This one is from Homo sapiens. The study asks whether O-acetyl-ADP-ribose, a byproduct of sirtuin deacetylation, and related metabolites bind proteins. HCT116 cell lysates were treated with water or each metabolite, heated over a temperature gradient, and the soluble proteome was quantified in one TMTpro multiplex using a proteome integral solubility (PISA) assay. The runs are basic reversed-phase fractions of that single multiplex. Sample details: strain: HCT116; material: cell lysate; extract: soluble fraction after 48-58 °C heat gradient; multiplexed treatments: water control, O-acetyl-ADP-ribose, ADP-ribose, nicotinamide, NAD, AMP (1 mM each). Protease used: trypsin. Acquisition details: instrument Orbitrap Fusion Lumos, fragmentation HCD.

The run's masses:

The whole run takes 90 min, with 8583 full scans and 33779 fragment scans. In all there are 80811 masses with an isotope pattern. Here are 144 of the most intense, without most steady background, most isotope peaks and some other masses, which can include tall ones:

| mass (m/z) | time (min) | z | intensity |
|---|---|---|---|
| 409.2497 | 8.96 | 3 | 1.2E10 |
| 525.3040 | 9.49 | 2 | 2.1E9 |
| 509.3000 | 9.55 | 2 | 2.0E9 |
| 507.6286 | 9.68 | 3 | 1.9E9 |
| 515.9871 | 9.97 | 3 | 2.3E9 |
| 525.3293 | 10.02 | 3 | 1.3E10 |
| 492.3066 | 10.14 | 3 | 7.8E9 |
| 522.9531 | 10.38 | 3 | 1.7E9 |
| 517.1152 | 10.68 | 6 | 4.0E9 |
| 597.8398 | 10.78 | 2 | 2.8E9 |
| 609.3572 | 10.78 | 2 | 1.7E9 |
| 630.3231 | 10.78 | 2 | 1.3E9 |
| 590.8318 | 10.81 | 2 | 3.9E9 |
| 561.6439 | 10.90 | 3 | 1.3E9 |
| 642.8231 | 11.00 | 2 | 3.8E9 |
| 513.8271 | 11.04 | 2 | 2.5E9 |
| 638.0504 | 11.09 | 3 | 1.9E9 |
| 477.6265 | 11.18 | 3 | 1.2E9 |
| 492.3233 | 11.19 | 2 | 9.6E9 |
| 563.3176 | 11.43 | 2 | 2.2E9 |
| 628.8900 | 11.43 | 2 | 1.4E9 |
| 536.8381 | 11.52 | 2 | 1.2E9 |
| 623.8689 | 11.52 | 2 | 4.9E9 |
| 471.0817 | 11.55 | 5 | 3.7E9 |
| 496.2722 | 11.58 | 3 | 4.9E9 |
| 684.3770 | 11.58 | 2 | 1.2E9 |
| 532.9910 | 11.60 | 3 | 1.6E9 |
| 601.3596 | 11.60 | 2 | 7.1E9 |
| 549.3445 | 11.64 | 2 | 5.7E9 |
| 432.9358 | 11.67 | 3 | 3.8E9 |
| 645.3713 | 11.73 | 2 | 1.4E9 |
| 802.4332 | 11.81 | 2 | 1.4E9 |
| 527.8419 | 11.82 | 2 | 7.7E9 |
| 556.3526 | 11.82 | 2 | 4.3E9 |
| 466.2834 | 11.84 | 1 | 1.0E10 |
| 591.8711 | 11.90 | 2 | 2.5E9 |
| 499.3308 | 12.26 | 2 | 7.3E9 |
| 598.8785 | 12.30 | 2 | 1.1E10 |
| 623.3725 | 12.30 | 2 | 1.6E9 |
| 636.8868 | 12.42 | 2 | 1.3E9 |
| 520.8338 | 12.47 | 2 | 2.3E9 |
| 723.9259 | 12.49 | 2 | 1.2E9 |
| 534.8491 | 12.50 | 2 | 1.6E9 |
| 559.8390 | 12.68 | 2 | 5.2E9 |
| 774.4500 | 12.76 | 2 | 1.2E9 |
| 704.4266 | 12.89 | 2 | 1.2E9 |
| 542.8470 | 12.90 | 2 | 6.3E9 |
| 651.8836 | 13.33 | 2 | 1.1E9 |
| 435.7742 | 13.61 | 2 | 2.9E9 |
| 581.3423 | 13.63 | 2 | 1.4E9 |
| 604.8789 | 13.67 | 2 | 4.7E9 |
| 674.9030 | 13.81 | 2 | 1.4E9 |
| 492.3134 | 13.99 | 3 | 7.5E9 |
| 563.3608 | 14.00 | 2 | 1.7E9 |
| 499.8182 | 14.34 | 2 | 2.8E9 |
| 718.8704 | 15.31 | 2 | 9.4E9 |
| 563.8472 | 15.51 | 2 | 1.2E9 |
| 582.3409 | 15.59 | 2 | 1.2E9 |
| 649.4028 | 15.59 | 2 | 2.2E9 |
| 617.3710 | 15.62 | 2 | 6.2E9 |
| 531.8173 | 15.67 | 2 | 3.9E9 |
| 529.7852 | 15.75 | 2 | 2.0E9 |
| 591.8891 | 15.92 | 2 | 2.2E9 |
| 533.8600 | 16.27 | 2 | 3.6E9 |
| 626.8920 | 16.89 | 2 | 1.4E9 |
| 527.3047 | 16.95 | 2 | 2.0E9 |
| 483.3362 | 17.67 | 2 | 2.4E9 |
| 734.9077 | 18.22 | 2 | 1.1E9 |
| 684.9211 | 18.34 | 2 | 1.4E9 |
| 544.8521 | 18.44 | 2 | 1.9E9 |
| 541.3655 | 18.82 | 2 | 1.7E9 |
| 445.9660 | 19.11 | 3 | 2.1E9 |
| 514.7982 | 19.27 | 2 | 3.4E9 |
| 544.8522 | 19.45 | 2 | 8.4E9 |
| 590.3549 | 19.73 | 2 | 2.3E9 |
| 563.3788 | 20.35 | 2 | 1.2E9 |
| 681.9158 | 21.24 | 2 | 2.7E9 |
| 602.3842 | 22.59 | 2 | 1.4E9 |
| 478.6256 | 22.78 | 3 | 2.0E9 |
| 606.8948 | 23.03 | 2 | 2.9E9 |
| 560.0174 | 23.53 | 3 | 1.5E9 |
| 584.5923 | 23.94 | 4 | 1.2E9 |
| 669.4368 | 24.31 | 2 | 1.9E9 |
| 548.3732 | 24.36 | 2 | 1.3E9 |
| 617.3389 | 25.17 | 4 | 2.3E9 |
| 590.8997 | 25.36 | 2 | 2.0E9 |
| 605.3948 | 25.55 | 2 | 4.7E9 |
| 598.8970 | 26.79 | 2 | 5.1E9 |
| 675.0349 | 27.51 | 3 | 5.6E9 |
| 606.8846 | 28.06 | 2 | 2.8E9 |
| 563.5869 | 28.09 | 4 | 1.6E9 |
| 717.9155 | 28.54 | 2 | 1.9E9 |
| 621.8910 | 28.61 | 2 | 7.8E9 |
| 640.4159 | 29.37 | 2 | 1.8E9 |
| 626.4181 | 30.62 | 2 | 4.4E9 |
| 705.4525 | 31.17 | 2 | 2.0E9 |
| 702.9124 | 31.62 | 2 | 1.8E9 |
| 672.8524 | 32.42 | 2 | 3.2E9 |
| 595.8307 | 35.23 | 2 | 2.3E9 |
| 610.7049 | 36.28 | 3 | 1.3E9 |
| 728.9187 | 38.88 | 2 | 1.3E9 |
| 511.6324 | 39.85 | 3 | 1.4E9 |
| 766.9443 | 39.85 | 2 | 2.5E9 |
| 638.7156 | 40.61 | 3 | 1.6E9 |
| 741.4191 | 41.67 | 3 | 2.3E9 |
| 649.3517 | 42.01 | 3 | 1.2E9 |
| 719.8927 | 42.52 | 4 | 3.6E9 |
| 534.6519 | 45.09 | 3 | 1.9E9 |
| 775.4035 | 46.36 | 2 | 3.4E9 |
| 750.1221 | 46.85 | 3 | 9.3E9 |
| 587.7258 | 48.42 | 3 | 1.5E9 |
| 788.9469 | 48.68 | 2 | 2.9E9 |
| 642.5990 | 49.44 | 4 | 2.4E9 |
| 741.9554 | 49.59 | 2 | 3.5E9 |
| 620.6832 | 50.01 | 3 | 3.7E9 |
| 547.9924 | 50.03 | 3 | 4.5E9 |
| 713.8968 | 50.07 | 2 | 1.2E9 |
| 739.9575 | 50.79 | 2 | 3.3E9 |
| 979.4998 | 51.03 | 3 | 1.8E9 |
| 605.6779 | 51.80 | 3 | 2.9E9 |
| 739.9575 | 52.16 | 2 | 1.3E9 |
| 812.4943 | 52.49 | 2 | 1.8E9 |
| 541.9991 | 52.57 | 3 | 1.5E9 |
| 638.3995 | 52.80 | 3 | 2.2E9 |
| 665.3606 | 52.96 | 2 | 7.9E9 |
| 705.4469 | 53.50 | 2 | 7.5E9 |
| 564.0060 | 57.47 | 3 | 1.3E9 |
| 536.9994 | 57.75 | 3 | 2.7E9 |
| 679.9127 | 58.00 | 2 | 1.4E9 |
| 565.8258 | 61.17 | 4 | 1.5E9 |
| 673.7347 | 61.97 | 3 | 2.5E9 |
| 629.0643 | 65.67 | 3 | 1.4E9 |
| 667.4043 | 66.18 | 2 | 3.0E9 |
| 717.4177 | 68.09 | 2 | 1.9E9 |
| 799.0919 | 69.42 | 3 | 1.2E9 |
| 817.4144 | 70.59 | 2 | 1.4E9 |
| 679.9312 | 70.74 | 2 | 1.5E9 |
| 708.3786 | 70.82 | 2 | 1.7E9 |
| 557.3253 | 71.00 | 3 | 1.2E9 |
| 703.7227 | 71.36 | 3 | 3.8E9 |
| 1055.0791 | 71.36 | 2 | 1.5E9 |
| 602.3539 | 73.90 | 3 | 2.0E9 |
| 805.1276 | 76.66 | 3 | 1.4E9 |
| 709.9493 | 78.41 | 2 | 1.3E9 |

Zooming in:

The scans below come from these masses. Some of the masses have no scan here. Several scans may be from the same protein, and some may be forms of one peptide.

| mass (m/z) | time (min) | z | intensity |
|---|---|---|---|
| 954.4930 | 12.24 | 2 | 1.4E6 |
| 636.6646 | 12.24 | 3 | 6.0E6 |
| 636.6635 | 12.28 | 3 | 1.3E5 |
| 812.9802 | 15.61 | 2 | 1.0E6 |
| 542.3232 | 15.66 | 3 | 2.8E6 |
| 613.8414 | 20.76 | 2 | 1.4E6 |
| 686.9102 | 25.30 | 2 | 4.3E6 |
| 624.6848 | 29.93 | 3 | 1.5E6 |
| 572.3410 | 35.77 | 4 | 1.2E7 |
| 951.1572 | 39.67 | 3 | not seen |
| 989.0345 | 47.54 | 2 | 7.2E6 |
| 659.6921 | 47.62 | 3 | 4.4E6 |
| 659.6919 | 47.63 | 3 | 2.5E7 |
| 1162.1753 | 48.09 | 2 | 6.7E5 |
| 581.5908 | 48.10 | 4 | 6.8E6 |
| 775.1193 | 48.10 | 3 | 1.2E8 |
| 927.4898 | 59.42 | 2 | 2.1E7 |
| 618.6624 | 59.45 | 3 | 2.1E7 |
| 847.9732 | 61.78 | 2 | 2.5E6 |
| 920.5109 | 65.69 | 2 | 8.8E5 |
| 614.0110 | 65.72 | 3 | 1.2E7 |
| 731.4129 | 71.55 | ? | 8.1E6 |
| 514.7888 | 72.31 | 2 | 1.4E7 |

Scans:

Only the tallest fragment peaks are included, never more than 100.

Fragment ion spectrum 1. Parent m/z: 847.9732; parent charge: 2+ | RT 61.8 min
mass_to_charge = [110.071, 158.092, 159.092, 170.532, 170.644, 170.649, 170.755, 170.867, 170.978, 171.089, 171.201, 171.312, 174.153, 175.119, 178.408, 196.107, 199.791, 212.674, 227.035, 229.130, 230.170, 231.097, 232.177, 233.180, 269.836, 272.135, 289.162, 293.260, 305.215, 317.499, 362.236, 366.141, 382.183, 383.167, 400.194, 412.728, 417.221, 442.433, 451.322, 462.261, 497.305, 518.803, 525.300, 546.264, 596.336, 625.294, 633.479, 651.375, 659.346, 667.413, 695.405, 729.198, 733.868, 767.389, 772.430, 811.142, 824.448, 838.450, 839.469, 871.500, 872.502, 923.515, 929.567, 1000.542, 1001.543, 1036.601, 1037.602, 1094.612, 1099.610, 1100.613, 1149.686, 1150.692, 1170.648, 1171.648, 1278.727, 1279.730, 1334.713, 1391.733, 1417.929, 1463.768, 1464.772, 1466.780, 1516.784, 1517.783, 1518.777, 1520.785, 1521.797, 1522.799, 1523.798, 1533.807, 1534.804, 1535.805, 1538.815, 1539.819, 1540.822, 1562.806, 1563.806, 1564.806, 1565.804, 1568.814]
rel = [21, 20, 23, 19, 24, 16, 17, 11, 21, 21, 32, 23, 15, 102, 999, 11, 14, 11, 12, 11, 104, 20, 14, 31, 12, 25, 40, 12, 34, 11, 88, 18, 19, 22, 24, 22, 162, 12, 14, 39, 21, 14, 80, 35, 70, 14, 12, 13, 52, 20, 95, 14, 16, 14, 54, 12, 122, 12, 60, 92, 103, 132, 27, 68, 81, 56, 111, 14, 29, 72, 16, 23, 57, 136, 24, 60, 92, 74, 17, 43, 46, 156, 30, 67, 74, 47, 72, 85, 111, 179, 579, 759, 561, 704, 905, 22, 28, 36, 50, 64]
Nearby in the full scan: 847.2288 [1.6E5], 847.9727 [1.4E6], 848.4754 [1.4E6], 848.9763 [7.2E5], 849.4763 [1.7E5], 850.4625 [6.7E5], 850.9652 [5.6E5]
Assigned peaks: 175.119 is y1 +R, 289.162 is y2 +N, 417.221 is y3 +Q, 546.264 is y4 +E, 659.346 is y5 +L, 772.430 is y6 +L, 871.500 is y7 +V, 1000.542 is y8 +E, 1099.610 is y9 +V, 1170.648 is y10 +A, 362.236 is b1 +(tmtpro)-G, 525.300 is b2 +Y, 596.336 is b3 +A, 695.405 is b4 +V, 824.448 is b5 +E, 923.515 is b6 +V, 1036.601 is b7 +L, 1149.686 is b8 +L, 1278.727 is b9 +E, 158.092 is y1-17, 272.135 is y2-17, 400.194 is y3-17, 497.305 is a2, 667.413 is a4, 305.215 is tag ion, 1001.543 is y8+i
Possible sequences:
1. (tmtpro)-GYAVEVLLEQNR (confident, 99%)

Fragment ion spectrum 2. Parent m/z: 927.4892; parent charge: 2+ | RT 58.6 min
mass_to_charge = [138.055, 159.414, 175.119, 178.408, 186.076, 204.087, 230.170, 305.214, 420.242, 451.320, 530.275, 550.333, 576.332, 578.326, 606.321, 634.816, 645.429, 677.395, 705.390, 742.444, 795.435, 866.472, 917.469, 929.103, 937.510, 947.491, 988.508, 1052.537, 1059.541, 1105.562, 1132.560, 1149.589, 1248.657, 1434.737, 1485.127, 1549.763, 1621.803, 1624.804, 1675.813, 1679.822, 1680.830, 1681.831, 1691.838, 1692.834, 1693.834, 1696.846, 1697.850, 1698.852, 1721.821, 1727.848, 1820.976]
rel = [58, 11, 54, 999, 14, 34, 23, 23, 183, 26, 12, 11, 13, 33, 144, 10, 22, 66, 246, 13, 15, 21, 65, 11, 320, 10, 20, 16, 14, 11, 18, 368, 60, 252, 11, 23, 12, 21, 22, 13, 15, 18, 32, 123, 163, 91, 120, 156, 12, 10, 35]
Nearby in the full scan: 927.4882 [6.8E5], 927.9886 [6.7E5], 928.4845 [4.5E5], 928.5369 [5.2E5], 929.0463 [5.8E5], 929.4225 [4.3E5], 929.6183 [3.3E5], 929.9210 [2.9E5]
Assigned peaks: 175.119 is y1 +R, 550.333 is y4 +LYV, 795.435 is y7 +GTS, 866.472 is y8 +A, 937.510 is y9 +A, 1052.537 is y10 +D, 1149.589 is y11 +P, 1248.657 is y12 +V, 1434.737 is y13 +W, 420.242 is b1 +(tmtpro)-D, 606.321 is b2 +W, 705.390 is b3 +V, 917.469 is b5 +PD, 988.508 is b6 +A, 1059.541 is b7 +A, 1132.560 is y11-17, 578.326 is a2, 677.395 is a3, 305.214 is tag ion
Possible sequences:
1. (tmtpro)-DWVPDAAGTSLYVR (confident, 99%)

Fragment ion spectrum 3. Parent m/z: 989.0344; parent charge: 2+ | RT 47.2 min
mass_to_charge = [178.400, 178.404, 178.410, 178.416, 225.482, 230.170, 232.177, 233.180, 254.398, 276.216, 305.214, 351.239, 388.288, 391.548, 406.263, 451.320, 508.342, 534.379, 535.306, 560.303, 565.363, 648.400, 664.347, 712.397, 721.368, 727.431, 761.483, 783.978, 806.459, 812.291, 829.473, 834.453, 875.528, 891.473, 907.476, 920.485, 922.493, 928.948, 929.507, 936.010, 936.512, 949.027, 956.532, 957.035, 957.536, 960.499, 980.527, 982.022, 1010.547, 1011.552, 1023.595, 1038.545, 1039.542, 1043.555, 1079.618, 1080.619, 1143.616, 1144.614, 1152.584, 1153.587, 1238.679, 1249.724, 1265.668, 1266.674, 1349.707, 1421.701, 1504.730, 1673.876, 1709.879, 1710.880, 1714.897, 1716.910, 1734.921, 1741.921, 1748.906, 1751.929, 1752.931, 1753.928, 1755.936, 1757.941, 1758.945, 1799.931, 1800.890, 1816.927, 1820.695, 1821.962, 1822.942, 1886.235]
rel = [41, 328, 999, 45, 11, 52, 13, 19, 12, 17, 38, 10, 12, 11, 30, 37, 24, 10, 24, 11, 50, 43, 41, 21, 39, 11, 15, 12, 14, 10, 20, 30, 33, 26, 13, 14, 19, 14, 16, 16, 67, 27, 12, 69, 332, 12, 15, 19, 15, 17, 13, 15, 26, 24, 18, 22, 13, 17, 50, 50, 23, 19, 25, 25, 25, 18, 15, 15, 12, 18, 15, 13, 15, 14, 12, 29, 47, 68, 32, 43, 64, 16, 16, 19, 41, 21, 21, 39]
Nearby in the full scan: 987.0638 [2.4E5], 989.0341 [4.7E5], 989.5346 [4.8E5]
Assigned peaks: 451.320 is y1 +K(tmtpro), 508.342 is y2 +G, 565.363 is y3 +G, 712.397 is y4 +M(ox), 1143.616 is y8, 406.263 is b1 +(tmtpro)-T, 535.306 is b2 +E, 664.347 is b3 +E, 721.368 is b4 +G, 834.453 is b5 +L, 891.473 is b6 +G, 1038.545 is b7 +F, 1152.584 is b8 +N, 1265.668 is b9 +I, 648.400 is y4-64, 761.483 is y5-64, 875.528 is y6-64, 922.493 is y6-17, 1079.618 is y8-64, 1249.724 is y10-64, 806.459 is a5, 1010.547 is a7, 957.035 is prec-64^2, 980.527 is prec-17^2, 305.214 is tag ion, 1011.552 is a7+i, 1080.619 is y8-64+i, 1144.614 is y8+i, 1153.587 is b8+i, 1266.674 is b9+i
Possible sequences:
1. (tmtpro)-TEEGLGFNIM(ox)GGK(tmtpro) (fairly confident, 90%)

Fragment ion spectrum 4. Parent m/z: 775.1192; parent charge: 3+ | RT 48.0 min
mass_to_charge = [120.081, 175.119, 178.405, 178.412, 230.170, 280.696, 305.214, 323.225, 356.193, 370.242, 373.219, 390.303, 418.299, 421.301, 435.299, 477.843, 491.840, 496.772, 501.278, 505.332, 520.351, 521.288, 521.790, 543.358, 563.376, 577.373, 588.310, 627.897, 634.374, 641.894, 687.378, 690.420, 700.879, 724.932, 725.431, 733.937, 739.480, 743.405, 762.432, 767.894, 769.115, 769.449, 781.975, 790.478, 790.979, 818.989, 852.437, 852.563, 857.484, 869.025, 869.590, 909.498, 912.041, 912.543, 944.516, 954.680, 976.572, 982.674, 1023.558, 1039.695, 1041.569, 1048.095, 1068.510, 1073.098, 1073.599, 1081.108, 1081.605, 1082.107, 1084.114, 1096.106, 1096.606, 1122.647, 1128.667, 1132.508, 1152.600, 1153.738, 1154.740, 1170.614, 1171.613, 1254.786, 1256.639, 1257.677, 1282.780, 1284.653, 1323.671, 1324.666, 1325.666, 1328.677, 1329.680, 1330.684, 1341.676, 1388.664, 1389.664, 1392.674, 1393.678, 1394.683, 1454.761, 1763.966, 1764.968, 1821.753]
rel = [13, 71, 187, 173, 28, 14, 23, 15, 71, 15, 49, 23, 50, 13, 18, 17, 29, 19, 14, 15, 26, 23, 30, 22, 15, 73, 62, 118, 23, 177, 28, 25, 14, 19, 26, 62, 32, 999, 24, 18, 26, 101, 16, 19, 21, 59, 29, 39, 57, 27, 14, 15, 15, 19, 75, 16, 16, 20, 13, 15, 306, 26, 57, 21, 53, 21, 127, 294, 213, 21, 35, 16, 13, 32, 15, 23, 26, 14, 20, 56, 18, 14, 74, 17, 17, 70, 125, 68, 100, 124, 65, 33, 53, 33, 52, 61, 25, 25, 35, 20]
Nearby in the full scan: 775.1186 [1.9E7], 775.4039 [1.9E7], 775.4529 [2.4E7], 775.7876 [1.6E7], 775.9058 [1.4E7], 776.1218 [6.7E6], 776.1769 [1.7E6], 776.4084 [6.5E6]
Assigned peaks: 175.119 is y1 +R, 373.219 is y3 +PT, 501.278 is y4 +Q, 588.310 is y5 +S, 687.378 is y6 +V, 857.484 is y8 +LG, 944.516 is y9 +S, 1041.569 is y10 +P, 521.288 is y10^2, 1170.614 is y11 +E, 1284.653 is y12 +N, 1341.676 is y13 +G, 1454.761 is y14 +I, 1763.966 is y17 +PVL, 280.696 is b2^2 +(tmtpro)-VR, 869.590 is b5 +PVL, 435.299 is b5^2, 982.674 is b6 +I, 491.840 is b6^2, 1039.695 is b7 +G, 520.351 is b7^2, 1153.738 is b8 +N, 577.373 is b8^2, 1282.780 is b9 +E, 641.894 is b9^2, 690.420 is b10^2 +P, 733.937 is b11^2 +S, 790.478 is b12^2 +L, 818.989 is b13^2 +G, 912.041 is b15^2 +VS, 356.193 is y3-17, 1023.558 is y10-18, 1152.600 is y11-18, 1323.671 is y13-18, 543.358 is b2-17, 739.480 is b4-17, 370.242 is b4-17^2, 852.563 is b5-17, 724.932 is b11-18^2, 954.680 is a6, 1254.786 is a9, 769.115 is prec-18^3, 769.449 is prec-17^3, 305.214 is tag ion, 521.790 is y10^2+i, 725.431 is b11-18^2+i, 790.979 is b12^2+i, 912.543 is b15^2+i, 1154.740 is b8+i, 1171.613 is y11+i, 1764.968 is y17+i
Possible sequences:
1. (tmtpro)-VRPVLIGNEPSLGVSQPTR (confident, 99%)

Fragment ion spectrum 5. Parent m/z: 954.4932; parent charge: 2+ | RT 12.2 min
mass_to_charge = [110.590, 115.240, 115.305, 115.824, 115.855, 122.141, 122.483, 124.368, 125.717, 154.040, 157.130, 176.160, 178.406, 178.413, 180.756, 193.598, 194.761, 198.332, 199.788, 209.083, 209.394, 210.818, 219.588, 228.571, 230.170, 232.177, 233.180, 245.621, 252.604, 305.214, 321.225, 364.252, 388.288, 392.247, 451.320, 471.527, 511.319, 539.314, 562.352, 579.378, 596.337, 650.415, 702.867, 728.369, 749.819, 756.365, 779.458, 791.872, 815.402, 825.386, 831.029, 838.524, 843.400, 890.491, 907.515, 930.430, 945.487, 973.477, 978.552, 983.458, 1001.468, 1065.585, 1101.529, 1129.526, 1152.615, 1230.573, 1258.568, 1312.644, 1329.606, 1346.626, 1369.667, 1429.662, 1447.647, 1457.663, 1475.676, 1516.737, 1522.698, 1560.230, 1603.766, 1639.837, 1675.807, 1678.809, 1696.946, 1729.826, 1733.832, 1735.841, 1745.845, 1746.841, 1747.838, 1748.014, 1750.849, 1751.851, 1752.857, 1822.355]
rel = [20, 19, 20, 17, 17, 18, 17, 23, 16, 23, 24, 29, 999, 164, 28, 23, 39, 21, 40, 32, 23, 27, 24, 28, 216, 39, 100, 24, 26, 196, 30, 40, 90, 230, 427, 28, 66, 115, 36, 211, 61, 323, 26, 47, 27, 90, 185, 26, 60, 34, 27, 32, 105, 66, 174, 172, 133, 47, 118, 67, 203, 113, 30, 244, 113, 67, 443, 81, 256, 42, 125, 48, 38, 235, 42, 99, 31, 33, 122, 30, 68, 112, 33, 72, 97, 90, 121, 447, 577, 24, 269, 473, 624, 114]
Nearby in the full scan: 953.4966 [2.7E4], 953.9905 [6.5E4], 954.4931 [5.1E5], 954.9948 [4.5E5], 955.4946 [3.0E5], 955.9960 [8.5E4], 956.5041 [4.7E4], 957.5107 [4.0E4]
Assigned peaks: 451.320 is y1 +K(tmtpro), 579.378 is y2 +Q, 650.415 is y3 +A, 779.458 is y4 +E, 907.515 is y5 +Q, 978.552 is y6 +A, 1065.585 is y7 +S, 1152.615 is y8 +S, 1312.644 is y9 +C(cam), 1369.667 is y10 +G, 1516.737 is y11 +F, 392.247 is b1 +(tmtpro)-S, 539.314 is b2 +F, 596.337 is b3 +G, 756.365 is b4 +C(cam), 843.400 is b5 +S, 930.430 is b6 +S, 1001.468 is b7 +A, 1129.526 is b8 +Q, 1258.568 is b9 +E, 1329.606 is b10 +A, 1457.663 is b11 +Q, 562.352 is y2-17, 890.491 is y5-17, 825.386 is b5-18, 983.458 is b7-18, 364.252 is a1, 511.319 is a2, 728.369 is a4, 815.402 is a5, 973.477 is a7, 1101.529 is a8, 1230.573 is a9, 1429.662 is a11, 945.487 is prec-18^2, 305.214 is tag ion
Possible sequences:
1. (tmtpro)-SFGC(cam)SSAQEAQK(tmtpro) (confident, 99%)

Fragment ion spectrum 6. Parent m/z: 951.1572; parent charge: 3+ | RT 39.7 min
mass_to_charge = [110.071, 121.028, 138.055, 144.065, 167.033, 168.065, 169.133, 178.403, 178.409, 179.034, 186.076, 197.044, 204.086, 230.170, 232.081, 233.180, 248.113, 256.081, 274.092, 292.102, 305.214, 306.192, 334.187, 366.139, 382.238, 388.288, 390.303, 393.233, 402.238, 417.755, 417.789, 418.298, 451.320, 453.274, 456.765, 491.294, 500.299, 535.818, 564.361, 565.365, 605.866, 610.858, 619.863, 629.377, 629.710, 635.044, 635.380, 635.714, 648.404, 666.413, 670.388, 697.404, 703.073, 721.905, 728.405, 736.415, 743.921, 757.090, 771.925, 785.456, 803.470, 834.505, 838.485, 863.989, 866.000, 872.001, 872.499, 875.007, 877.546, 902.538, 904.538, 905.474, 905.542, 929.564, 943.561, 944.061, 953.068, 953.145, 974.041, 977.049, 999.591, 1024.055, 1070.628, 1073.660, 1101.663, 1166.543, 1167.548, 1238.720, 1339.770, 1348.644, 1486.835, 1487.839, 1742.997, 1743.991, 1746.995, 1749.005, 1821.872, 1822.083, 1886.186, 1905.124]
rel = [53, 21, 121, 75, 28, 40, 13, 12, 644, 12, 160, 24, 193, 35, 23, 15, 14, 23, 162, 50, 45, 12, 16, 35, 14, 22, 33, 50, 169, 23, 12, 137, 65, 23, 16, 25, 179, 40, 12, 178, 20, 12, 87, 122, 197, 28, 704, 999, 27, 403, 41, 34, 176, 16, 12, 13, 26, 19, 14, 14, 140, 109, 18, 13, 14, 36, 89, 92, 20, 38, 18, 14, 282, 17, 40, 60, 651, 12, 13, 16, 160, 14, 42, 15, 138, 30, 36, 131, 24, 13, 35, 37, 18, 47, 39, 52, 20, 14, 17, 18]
Assigned peaks: 451.320 is y1 +K(tmtpro), 803.470 is y4 +HTN, 402.238 is y4^2, 902.538 is y5 +V, 999.591 is y6 +P, 500.299 is y6^2, 1070.628 is y7 +A, 535.818 is y7^2, 1486.835 is y11, 743.921 is y11^2, 418.298 is b1 +(tmtpro)-I, 565.365 is b2 +F, 666.413 is b3 +T, 834.505 is b5 +PA, 905.542 is b6 +A, 1101.663 is b8 +PV, 1238.720 is b9 +H, 619.863 is b9^2, 1339.770 is b10 +T, 670.388 is b10^2, 785.456 is y4-18, 393.233 is y4-18^2, 491.294 is y6-18^2, 648.404 is b3-18, 610.858 is b9-18^2, 390.303 is a1, 877.546 is a6, 138.055 is HexNAc fragment oxonium, 144.065 is HexNAc fragment oxonium, 168.065 is HexNAc-2H2O oxonium, 186.076 is HexNAc-H2O oxonium, 204.086 is HexNAc oxonium, 274.092 is NeuAc-H2O oxonium, 292.102 is NeuAc oxonium, 366.139 is HexHexNAc oxonium, 635.380 is Y0^3, 703.073 is Y1^3, 334.187 is internal PVH, 110.071 is immonium H, 305.214 is tag ion, 635.714 is Y0^3+i, 1487.839 is y11+i
Possible sequences:
1. (tmtpro)-IFTPAAPVHTNK(tmtpro), carrying O-linked sugar of composition HexNAc1Hex1NeuAc2 (+947.323 Da) at an undetermined site (fairly confident, 90%)

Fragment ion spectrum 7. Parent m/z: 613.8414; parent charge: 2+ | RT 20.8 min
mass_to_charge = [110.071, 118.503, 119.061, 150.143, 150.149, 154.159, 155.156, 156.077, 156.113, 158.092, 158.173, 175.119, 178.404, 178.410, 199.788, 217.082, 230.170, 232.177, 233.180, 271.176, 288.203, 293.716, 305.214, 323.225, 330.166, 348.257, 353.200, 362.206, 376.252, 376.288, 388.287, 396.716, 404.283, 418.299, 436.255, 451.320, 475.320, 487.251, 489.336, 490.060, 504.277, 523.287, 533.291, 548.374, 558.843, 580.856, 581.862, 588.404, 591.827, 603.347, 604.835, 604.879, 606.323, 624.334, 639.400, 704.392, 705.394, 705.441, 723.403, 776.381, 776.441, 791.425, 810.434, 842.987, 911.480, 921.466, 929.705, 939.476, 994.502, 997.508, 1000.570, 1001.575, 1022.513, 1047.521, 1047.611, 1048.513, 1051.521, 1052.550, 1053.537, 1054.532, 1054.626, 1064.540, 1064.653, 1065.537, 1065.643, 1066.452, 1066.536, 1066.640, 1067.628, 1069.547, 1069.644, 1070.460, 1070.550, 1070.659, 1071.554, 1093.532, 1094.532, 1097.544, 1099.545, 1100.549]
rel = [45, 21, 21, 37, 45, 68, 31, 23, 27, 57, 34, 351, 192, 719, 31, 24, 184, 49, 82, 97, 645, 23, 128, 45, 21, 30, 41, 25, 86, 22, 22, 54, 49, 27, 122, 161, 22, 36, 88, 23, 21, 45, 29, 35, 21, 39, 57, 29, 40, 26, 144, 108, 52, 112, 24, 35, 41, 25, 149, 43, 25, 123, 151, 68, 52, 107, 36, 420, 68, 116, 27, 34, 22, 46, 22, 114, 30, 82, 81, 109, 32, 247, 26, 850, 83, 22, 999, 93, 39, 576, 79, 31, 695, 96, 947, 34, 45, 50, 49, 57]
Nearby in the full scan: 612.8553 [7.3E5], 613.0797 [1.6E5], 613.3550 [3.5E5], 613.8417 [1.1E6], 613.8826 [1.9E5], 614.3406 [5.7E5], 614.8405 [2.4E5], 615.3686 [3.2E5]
Assigned peaks: 175.119 is y1 +R, 288.203 is y2 +L, 504.277 is y4 +SE, 603.347 is y5 +V, 704.392 is y6 +T, 791.425 is y7 +S, 436.255 is b1 +(tmtpro)-M, 523.287 is b2 +S, 624.334 is b3 +T, 723.403 is b4 +V, 810.434 is b5 +S, 939.476 is b6 +E, 158.092 is y1-17, 271.176 is y2-17, 487.251 is y4-17, 606.323 is b3-18, 705.394 is b4-18, 921.466 is b6-18, 911.480 is a6, 604.835 is prec-18^2, 330.166 is internal SEL, 305.214 is tag ion
Possible sequences:
1. (tmtpro)-MSTVSELR (confident, 99%)

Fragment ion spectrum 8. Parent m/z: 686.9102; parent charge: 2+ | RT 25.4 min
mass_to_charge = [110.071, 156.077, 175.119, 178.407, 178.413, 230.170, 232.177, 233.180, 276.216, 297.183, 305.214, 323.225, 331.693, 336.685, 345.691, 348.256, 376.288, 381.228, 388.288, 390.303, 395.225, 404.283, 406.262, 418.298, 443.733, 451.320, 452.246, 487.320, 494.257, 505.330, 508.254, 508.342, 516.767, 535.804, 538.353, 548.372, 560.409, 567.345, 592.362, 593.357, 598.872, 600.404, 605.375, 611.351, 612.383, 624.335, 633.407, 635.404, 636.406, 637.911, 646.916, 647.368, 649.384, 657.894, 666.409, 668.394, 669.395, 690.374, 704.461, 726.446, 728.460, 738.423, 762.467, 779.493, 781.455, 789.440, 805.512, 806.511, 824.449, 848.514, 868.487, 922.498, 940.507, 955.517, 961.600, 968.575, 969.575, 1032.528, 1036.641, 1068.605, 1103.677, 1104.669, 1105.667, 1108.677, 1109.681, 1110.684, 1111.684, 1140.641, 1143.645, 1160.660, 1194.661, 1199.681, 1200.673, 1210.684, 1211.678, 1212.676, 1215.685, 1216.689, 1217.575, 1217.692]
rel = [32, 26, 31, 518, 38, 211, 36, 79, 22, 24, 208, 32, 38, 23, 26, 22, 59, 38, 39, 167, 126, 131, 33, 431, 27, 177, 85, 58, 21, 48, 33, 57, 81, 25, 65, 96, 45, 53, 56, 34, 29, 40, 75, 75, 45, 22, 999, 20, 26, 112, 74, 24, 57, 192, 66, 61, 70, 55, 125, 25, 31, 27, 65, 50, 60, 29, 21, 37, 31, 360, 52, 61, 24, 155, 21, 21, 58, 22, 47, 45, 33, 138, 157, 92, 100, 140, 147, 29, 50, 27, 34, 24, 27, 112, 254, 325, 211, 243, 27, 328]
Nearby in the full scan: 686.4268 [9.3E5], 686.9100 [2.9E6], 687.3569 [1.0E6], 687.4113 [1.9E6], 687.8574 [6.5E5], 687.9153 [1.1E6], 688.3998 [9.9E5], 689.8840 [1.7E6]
Assigned peaks: 451.320 is y1 +K(tmtpro), 611.351 is y2 +C(cam), 781.455 is y4 +GL, 868.487 is y5 +S, 955.517 is y6 +S, 418.298 is b1 +(tmtpro)-L, 505.330 is b2 +S, 592.362 is b3 +S, 649.384 is b4 +G, 762.467 is b5 +L, 922.498 is b6 +C(cam), 487.320 is b2-18, 390.303 is a1, 305.214 is tag ion
Possible sequences:
1. (tmtpro)-LSSGLC(cam)K(tmtpro) (confident, 98%)

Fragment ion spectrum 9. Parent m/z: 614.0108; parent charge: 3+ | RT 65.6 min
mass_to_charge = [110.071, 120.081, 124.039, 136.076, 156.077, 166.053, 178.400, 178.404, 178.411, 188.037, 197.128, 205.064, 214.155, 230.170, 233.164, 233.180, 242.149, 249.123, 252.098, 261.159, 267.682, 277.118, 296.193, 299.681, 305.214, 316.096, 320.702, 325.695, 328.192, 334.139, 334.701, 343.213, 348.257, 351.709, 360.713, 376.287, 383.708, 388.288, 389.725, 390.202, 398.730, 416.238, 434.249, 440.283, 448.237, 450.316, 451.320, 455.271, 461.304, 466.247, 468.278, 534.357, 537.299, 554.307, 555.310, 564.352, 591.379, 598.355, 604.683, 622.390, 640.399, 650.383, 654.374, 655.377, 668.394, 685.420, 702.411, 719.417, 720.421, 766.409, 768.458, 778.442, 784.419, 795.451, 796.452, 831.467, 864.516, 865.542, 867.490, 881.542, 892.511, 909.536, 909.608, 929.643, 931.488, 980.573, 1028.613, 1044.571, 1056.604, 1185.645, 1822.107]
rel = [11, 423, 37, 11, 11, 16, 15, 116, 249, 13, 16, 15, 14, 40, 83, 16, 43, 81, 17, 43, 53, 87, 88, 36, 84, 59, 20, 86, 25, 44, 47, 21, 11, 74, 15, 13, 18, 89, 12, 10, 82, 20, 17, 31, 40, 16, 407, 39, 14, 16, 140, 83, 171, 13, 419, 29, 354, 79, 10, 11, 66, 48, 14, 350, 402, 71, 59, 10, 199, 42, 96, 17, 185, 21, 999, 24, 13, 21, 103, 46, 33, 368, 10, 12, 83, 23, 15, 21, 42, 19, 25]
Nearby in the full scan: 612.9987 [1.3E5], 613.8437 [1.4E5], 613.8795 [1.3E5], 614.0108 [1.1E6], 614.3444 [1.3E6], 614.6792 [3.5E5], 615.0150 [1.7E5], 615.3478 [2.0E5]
Assigned peaks: 451.320 is y1 +K(tmtpro), 598.355 is y2 +M(ox), 299.681 is y2^2, 655.377 is y3 +G, 328.192 is y3^2, 784.419 is y4 +E, 931.488 is y5 +F, 466.247 is y5^2, 1044.571 is y6 +L, 468.278 is b1 +(tmtpro)-Y, 555.310 is b2 +S, 668.394 is b3 +L, 796.452 is b4 +Q, 909.536 is b5 +L, 1056.604 is b6 +F, 1185.645 is b7 +E, 534.357 is y2-64, 267.682 is y2-64^2, 591.379 is y3-64, 296.193 is y3-64^2, 720.421 is y4-64, 766.409 is y4-18, 383.708 is y4-18^2, 867.490 is y5-64, 434.249 is y5-64^2, 980.573 is y6-64, 537.299 is b2-18, 650.383 is b3-18, 778.442 is b4-18, 892.511 is b5-17, 440.283 is a1, 640.399 is a3, 768.458 is a4, 881.542 is a5, 1028.613 is a6, 205.064 is internal GM(ox), 214.155 is internal LQ-28, 233.164 is internal LF-28, 242.149 is internal LQ, 249.123 is internal FE-28, 261.159 is internal LF, 277.118 is internal FE, 334.139 is internal FEG, 390.202 is internal LFE, 120.081 is immonium F, 136.076 is immonium Y, 305.214 is tag ion
Possible sequences:
1. (tmtpro)-YSLQLFEGM(ox)K(tmtpro) (confident, 99%)

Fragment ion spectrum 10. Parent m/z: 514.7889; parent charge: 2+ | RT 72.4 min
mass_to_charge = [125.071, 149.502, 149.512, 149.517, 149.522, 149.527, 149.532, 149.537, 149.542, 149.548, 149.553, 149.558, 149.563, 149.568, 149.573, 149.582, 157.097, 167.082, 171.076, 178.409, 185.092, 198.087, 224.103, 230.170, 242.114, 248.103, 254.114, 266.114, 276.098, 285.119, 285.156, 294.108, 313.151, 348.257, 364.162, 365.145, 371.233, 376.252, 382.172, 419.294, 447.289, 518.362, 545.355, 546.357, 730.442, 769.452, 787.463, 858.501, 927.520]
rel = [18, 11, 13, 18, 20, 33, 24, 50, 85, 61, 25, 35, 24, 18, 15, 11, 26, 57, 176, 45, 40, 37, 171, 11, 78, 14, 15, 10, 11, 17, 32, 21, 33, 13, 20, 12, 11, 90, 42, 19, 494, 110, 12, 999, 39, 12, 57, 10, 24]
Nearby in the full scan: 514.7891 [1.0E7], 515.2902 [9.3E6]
Assigned peaks: nothing assigned
Possible sequences: unknown

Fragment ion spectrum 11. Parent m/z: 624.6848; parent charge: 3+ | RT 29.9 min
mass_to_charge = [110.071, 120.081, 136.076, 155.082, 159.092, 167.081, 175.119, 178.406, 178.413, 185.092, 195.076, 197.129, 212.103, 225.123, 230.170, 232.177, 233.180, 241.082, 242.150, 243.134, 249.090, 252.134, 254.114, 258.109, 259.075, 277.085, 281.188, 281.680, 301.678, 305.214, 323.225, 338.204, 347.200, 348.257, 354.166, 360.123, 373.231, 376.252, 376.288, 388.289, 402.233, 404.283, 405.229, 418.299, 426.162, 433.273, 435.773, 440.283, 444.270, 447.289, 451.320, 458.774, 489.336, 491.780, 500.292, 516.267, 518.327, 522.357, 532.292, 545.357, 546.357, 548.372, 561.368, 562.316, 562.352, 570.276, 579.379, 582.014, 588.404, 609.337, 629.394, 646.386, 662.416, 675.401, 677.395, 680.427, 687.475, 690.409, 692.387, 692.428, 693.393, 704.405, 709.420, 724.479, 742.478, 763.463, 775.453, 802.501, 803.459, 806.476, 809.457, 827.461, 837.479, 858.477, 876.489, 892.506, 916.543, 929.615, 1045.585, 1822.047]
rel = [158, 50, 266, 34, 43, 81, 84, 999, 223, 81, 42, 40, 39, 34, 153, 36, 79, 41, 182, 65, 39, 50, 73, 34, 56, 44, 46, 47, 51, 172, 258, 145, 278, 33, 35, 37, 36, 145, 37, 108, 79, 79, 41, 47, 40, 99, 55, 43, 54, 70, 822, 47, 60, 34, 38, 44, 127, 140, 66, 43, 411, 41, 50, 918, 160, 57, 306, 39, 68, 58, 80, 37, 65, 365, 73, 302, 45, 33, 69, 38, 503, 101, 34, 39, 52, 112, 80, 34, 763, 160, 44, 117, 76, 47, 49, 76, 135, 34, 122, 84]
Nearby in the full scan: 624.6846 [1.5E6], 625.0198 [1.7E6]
Assigned peaks: 451.320 is y1 +K(tmtpro), 579.379 is y2 +Q, 680.427 is y3 +T, 827.461 is y4 +M(ox), 376.252 is b1 +(tmtpro)-A, 447.289 is b2 +A, 562.316 is b3 +D, 675.401 is b4 +L, 803.459 is b5 +Q, 916.543 is b6 +L, 1045.585 is b7 +E, 561.368 is y2-18, 562.352 is y2-17, 281.680 is y2-17^2, 662.416 is y3-18, 763.463 is y4-64, 809.457 is y4-18, 405.229 is y4-18^2, 892.506 is y5-64, 348.257 is a1, 305.214 is tag ion
Possible sequences:
1. (tmtpro)-AADLQLEM(ox)TQK(tmtpro) (confident, 99%)

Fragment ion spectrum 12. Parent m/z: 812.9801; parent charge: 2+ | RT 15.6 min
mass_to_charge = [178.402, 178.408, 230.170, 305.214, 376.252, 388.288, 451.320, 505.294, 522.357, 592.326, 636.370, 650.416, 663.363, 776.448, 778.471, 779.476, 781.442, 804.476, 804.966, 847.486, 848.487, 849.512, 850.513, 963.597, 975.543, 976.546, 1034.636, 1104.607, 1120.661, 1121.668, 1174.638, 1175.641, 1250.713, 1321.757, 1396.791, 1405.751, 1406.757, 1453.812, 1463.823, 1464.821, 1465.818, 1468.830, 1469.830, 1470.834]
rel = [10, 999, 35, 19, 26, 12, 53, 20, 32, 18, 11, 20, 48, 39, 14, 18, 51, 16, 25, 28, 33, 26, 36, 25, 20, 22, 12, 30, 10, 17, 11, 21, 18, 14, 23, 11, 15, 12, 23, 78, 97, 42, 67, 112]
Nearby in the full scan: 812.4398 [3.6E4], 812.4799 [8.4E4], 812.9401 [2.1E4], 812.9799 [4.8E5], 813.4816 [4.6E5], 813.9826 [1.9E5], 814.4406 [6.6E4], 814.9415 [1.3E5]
Assigned peaks: 451.320 is y1 +K(tmtpro), 522.357 is y2 +A, 650.416 is y3 +Q, 778.471 is y4 +Q, 849.512 is y5 +A, 1120.661 is y8 +SAL, 376.252 is b1 +(tmtpro)-A, 505.294 is b2 +E, 592.326 is b3 +S, 663.363 is b4 +A, 776.448 is b5 +L, 847.486 is b6 +A, 975.543 is b7 +Q, 1174.638 is b9 +QA, 305.214 is tag ion, 976.546 is b7+i
Possible sequences:
1. (tmtpro)-AESALAQQAK(tmtpro) (confident, 99%)

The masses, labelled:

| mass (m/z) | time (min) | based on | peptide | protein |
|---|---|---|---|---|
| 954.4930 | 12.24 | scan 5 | (tmtpro)-SFGC(cam)SSAQEAQK(tmtpro) | KDM3B |
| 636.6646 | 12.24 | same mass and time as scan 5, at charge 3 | (tmtpro)-SFGC(cam)SSAQEAQK(tmtpro) | KDM3B |
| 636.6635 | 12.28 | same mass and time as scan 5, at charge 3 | (tmtpro)-SFGC(cam)SSAQEAQK(tmtpro) | KDM3B |
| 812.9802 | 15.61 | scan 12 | (tmtpro)-AESALAQQAK(tmtpro) | KIF2C |
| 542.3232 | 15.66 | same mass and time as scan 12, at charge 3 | (tmtpro)-AESALAQQAK(tmtpro) | KIF2C |
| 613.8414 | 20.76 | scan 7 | (tmtpro)-MSTVSELR | KIF2C |
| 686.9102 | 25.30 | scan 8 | (tmtpro)-LSSGLC(cam)K(tmtpro) | KDM3B |
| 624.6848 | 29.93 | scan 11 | (tmtpro)-AADLQLEM(ox)TQK(tmtpro) | BCAT2 |
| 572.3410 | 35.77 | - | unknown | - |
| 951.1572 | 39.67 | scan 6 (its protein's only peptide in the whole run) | (tmtpro)-IFTPAAPVHTNK(tmtpro), carrying O-linked sugar of composition HexNAc1Hex1NeuAc2 (+947.323 Da) at an undetermined site | TMEM165 (rests on one peptide) |
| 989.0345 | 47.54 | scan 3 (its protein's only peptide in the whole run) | (tmtpro)-TEEGLGFNIM(ox)GGK(tmtpro) | LIN7C (rests on one peptide) |
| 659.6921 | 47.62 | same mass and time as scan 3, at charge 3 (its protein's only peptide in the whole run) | (tmtpro)-TEEGLGFNIM(ox)GGK(tmtpro) | LIN7C (rests on one peptide) |
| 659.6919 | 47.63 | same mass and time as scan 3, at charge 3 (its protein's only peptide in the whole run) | (tmtpro)-TEEGLGFNIM(ox)GGK(tmtpro) | LIN7C (rests on one peptide) |
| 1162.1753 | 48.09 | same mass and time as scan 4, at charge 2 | (tmtpro)-VRPVLIGNEPSLGVSQPTR | BCAT2 |
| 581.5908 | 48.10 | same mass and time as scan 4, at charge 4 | (tmtpro)-VRPVLIGNEPSLGVSQPTR | BCAT2 |
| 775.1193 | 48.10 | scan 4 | (tmtpro)-VRPVLIGNEPSLGVSQPTR | BCAT2 |
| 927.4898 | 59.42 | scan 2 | (tmtpro)-DWVPDAAGTSLYVR | BCAT2 |
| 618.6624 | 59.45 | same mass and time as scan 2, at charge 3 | (tmtpro)-DWVPDAAGTSLYVR | BCAT2 |
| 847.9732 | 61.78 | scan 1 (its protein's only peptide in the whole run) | (tmtpro)-GYAVEVLLEQNR | FAM120B (rests on one peptide) |
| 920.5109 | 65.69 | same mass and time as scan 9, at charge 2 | (tmtpro)-YSLQLFEGM(ox)K(tmtpro) | BCAT2 |
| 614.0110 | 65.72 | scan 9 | (tmtpro)-YSLQLFEGM(ox)K(tmtpro) | BCAT2 |
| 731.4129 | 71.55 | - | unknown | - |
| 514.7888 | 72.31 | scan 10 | unknown | - |

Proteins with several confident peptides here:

- Scans 2, 4, 9 and 11: 4 peptides of Branched-chain-amino-acid aminotransferase, mitochondrial (BCAT2, O15382). These scans cover residues 34-44, 97-106 and 157-187 of its 392 residues.
- Scans 5 and 8: 2 peptides of Lysine-specific demethylase 3B (KDM3B, Q7LBC6). These scans cover residues 506-517 and 564-570 of its 1761 residues.
- Scans 7 and 12: 2 peptides of Kinesin-like protein KIF2C (KIF2C, Q99661). These scans cover residues 114-121 and 683-692 of its 725 residues.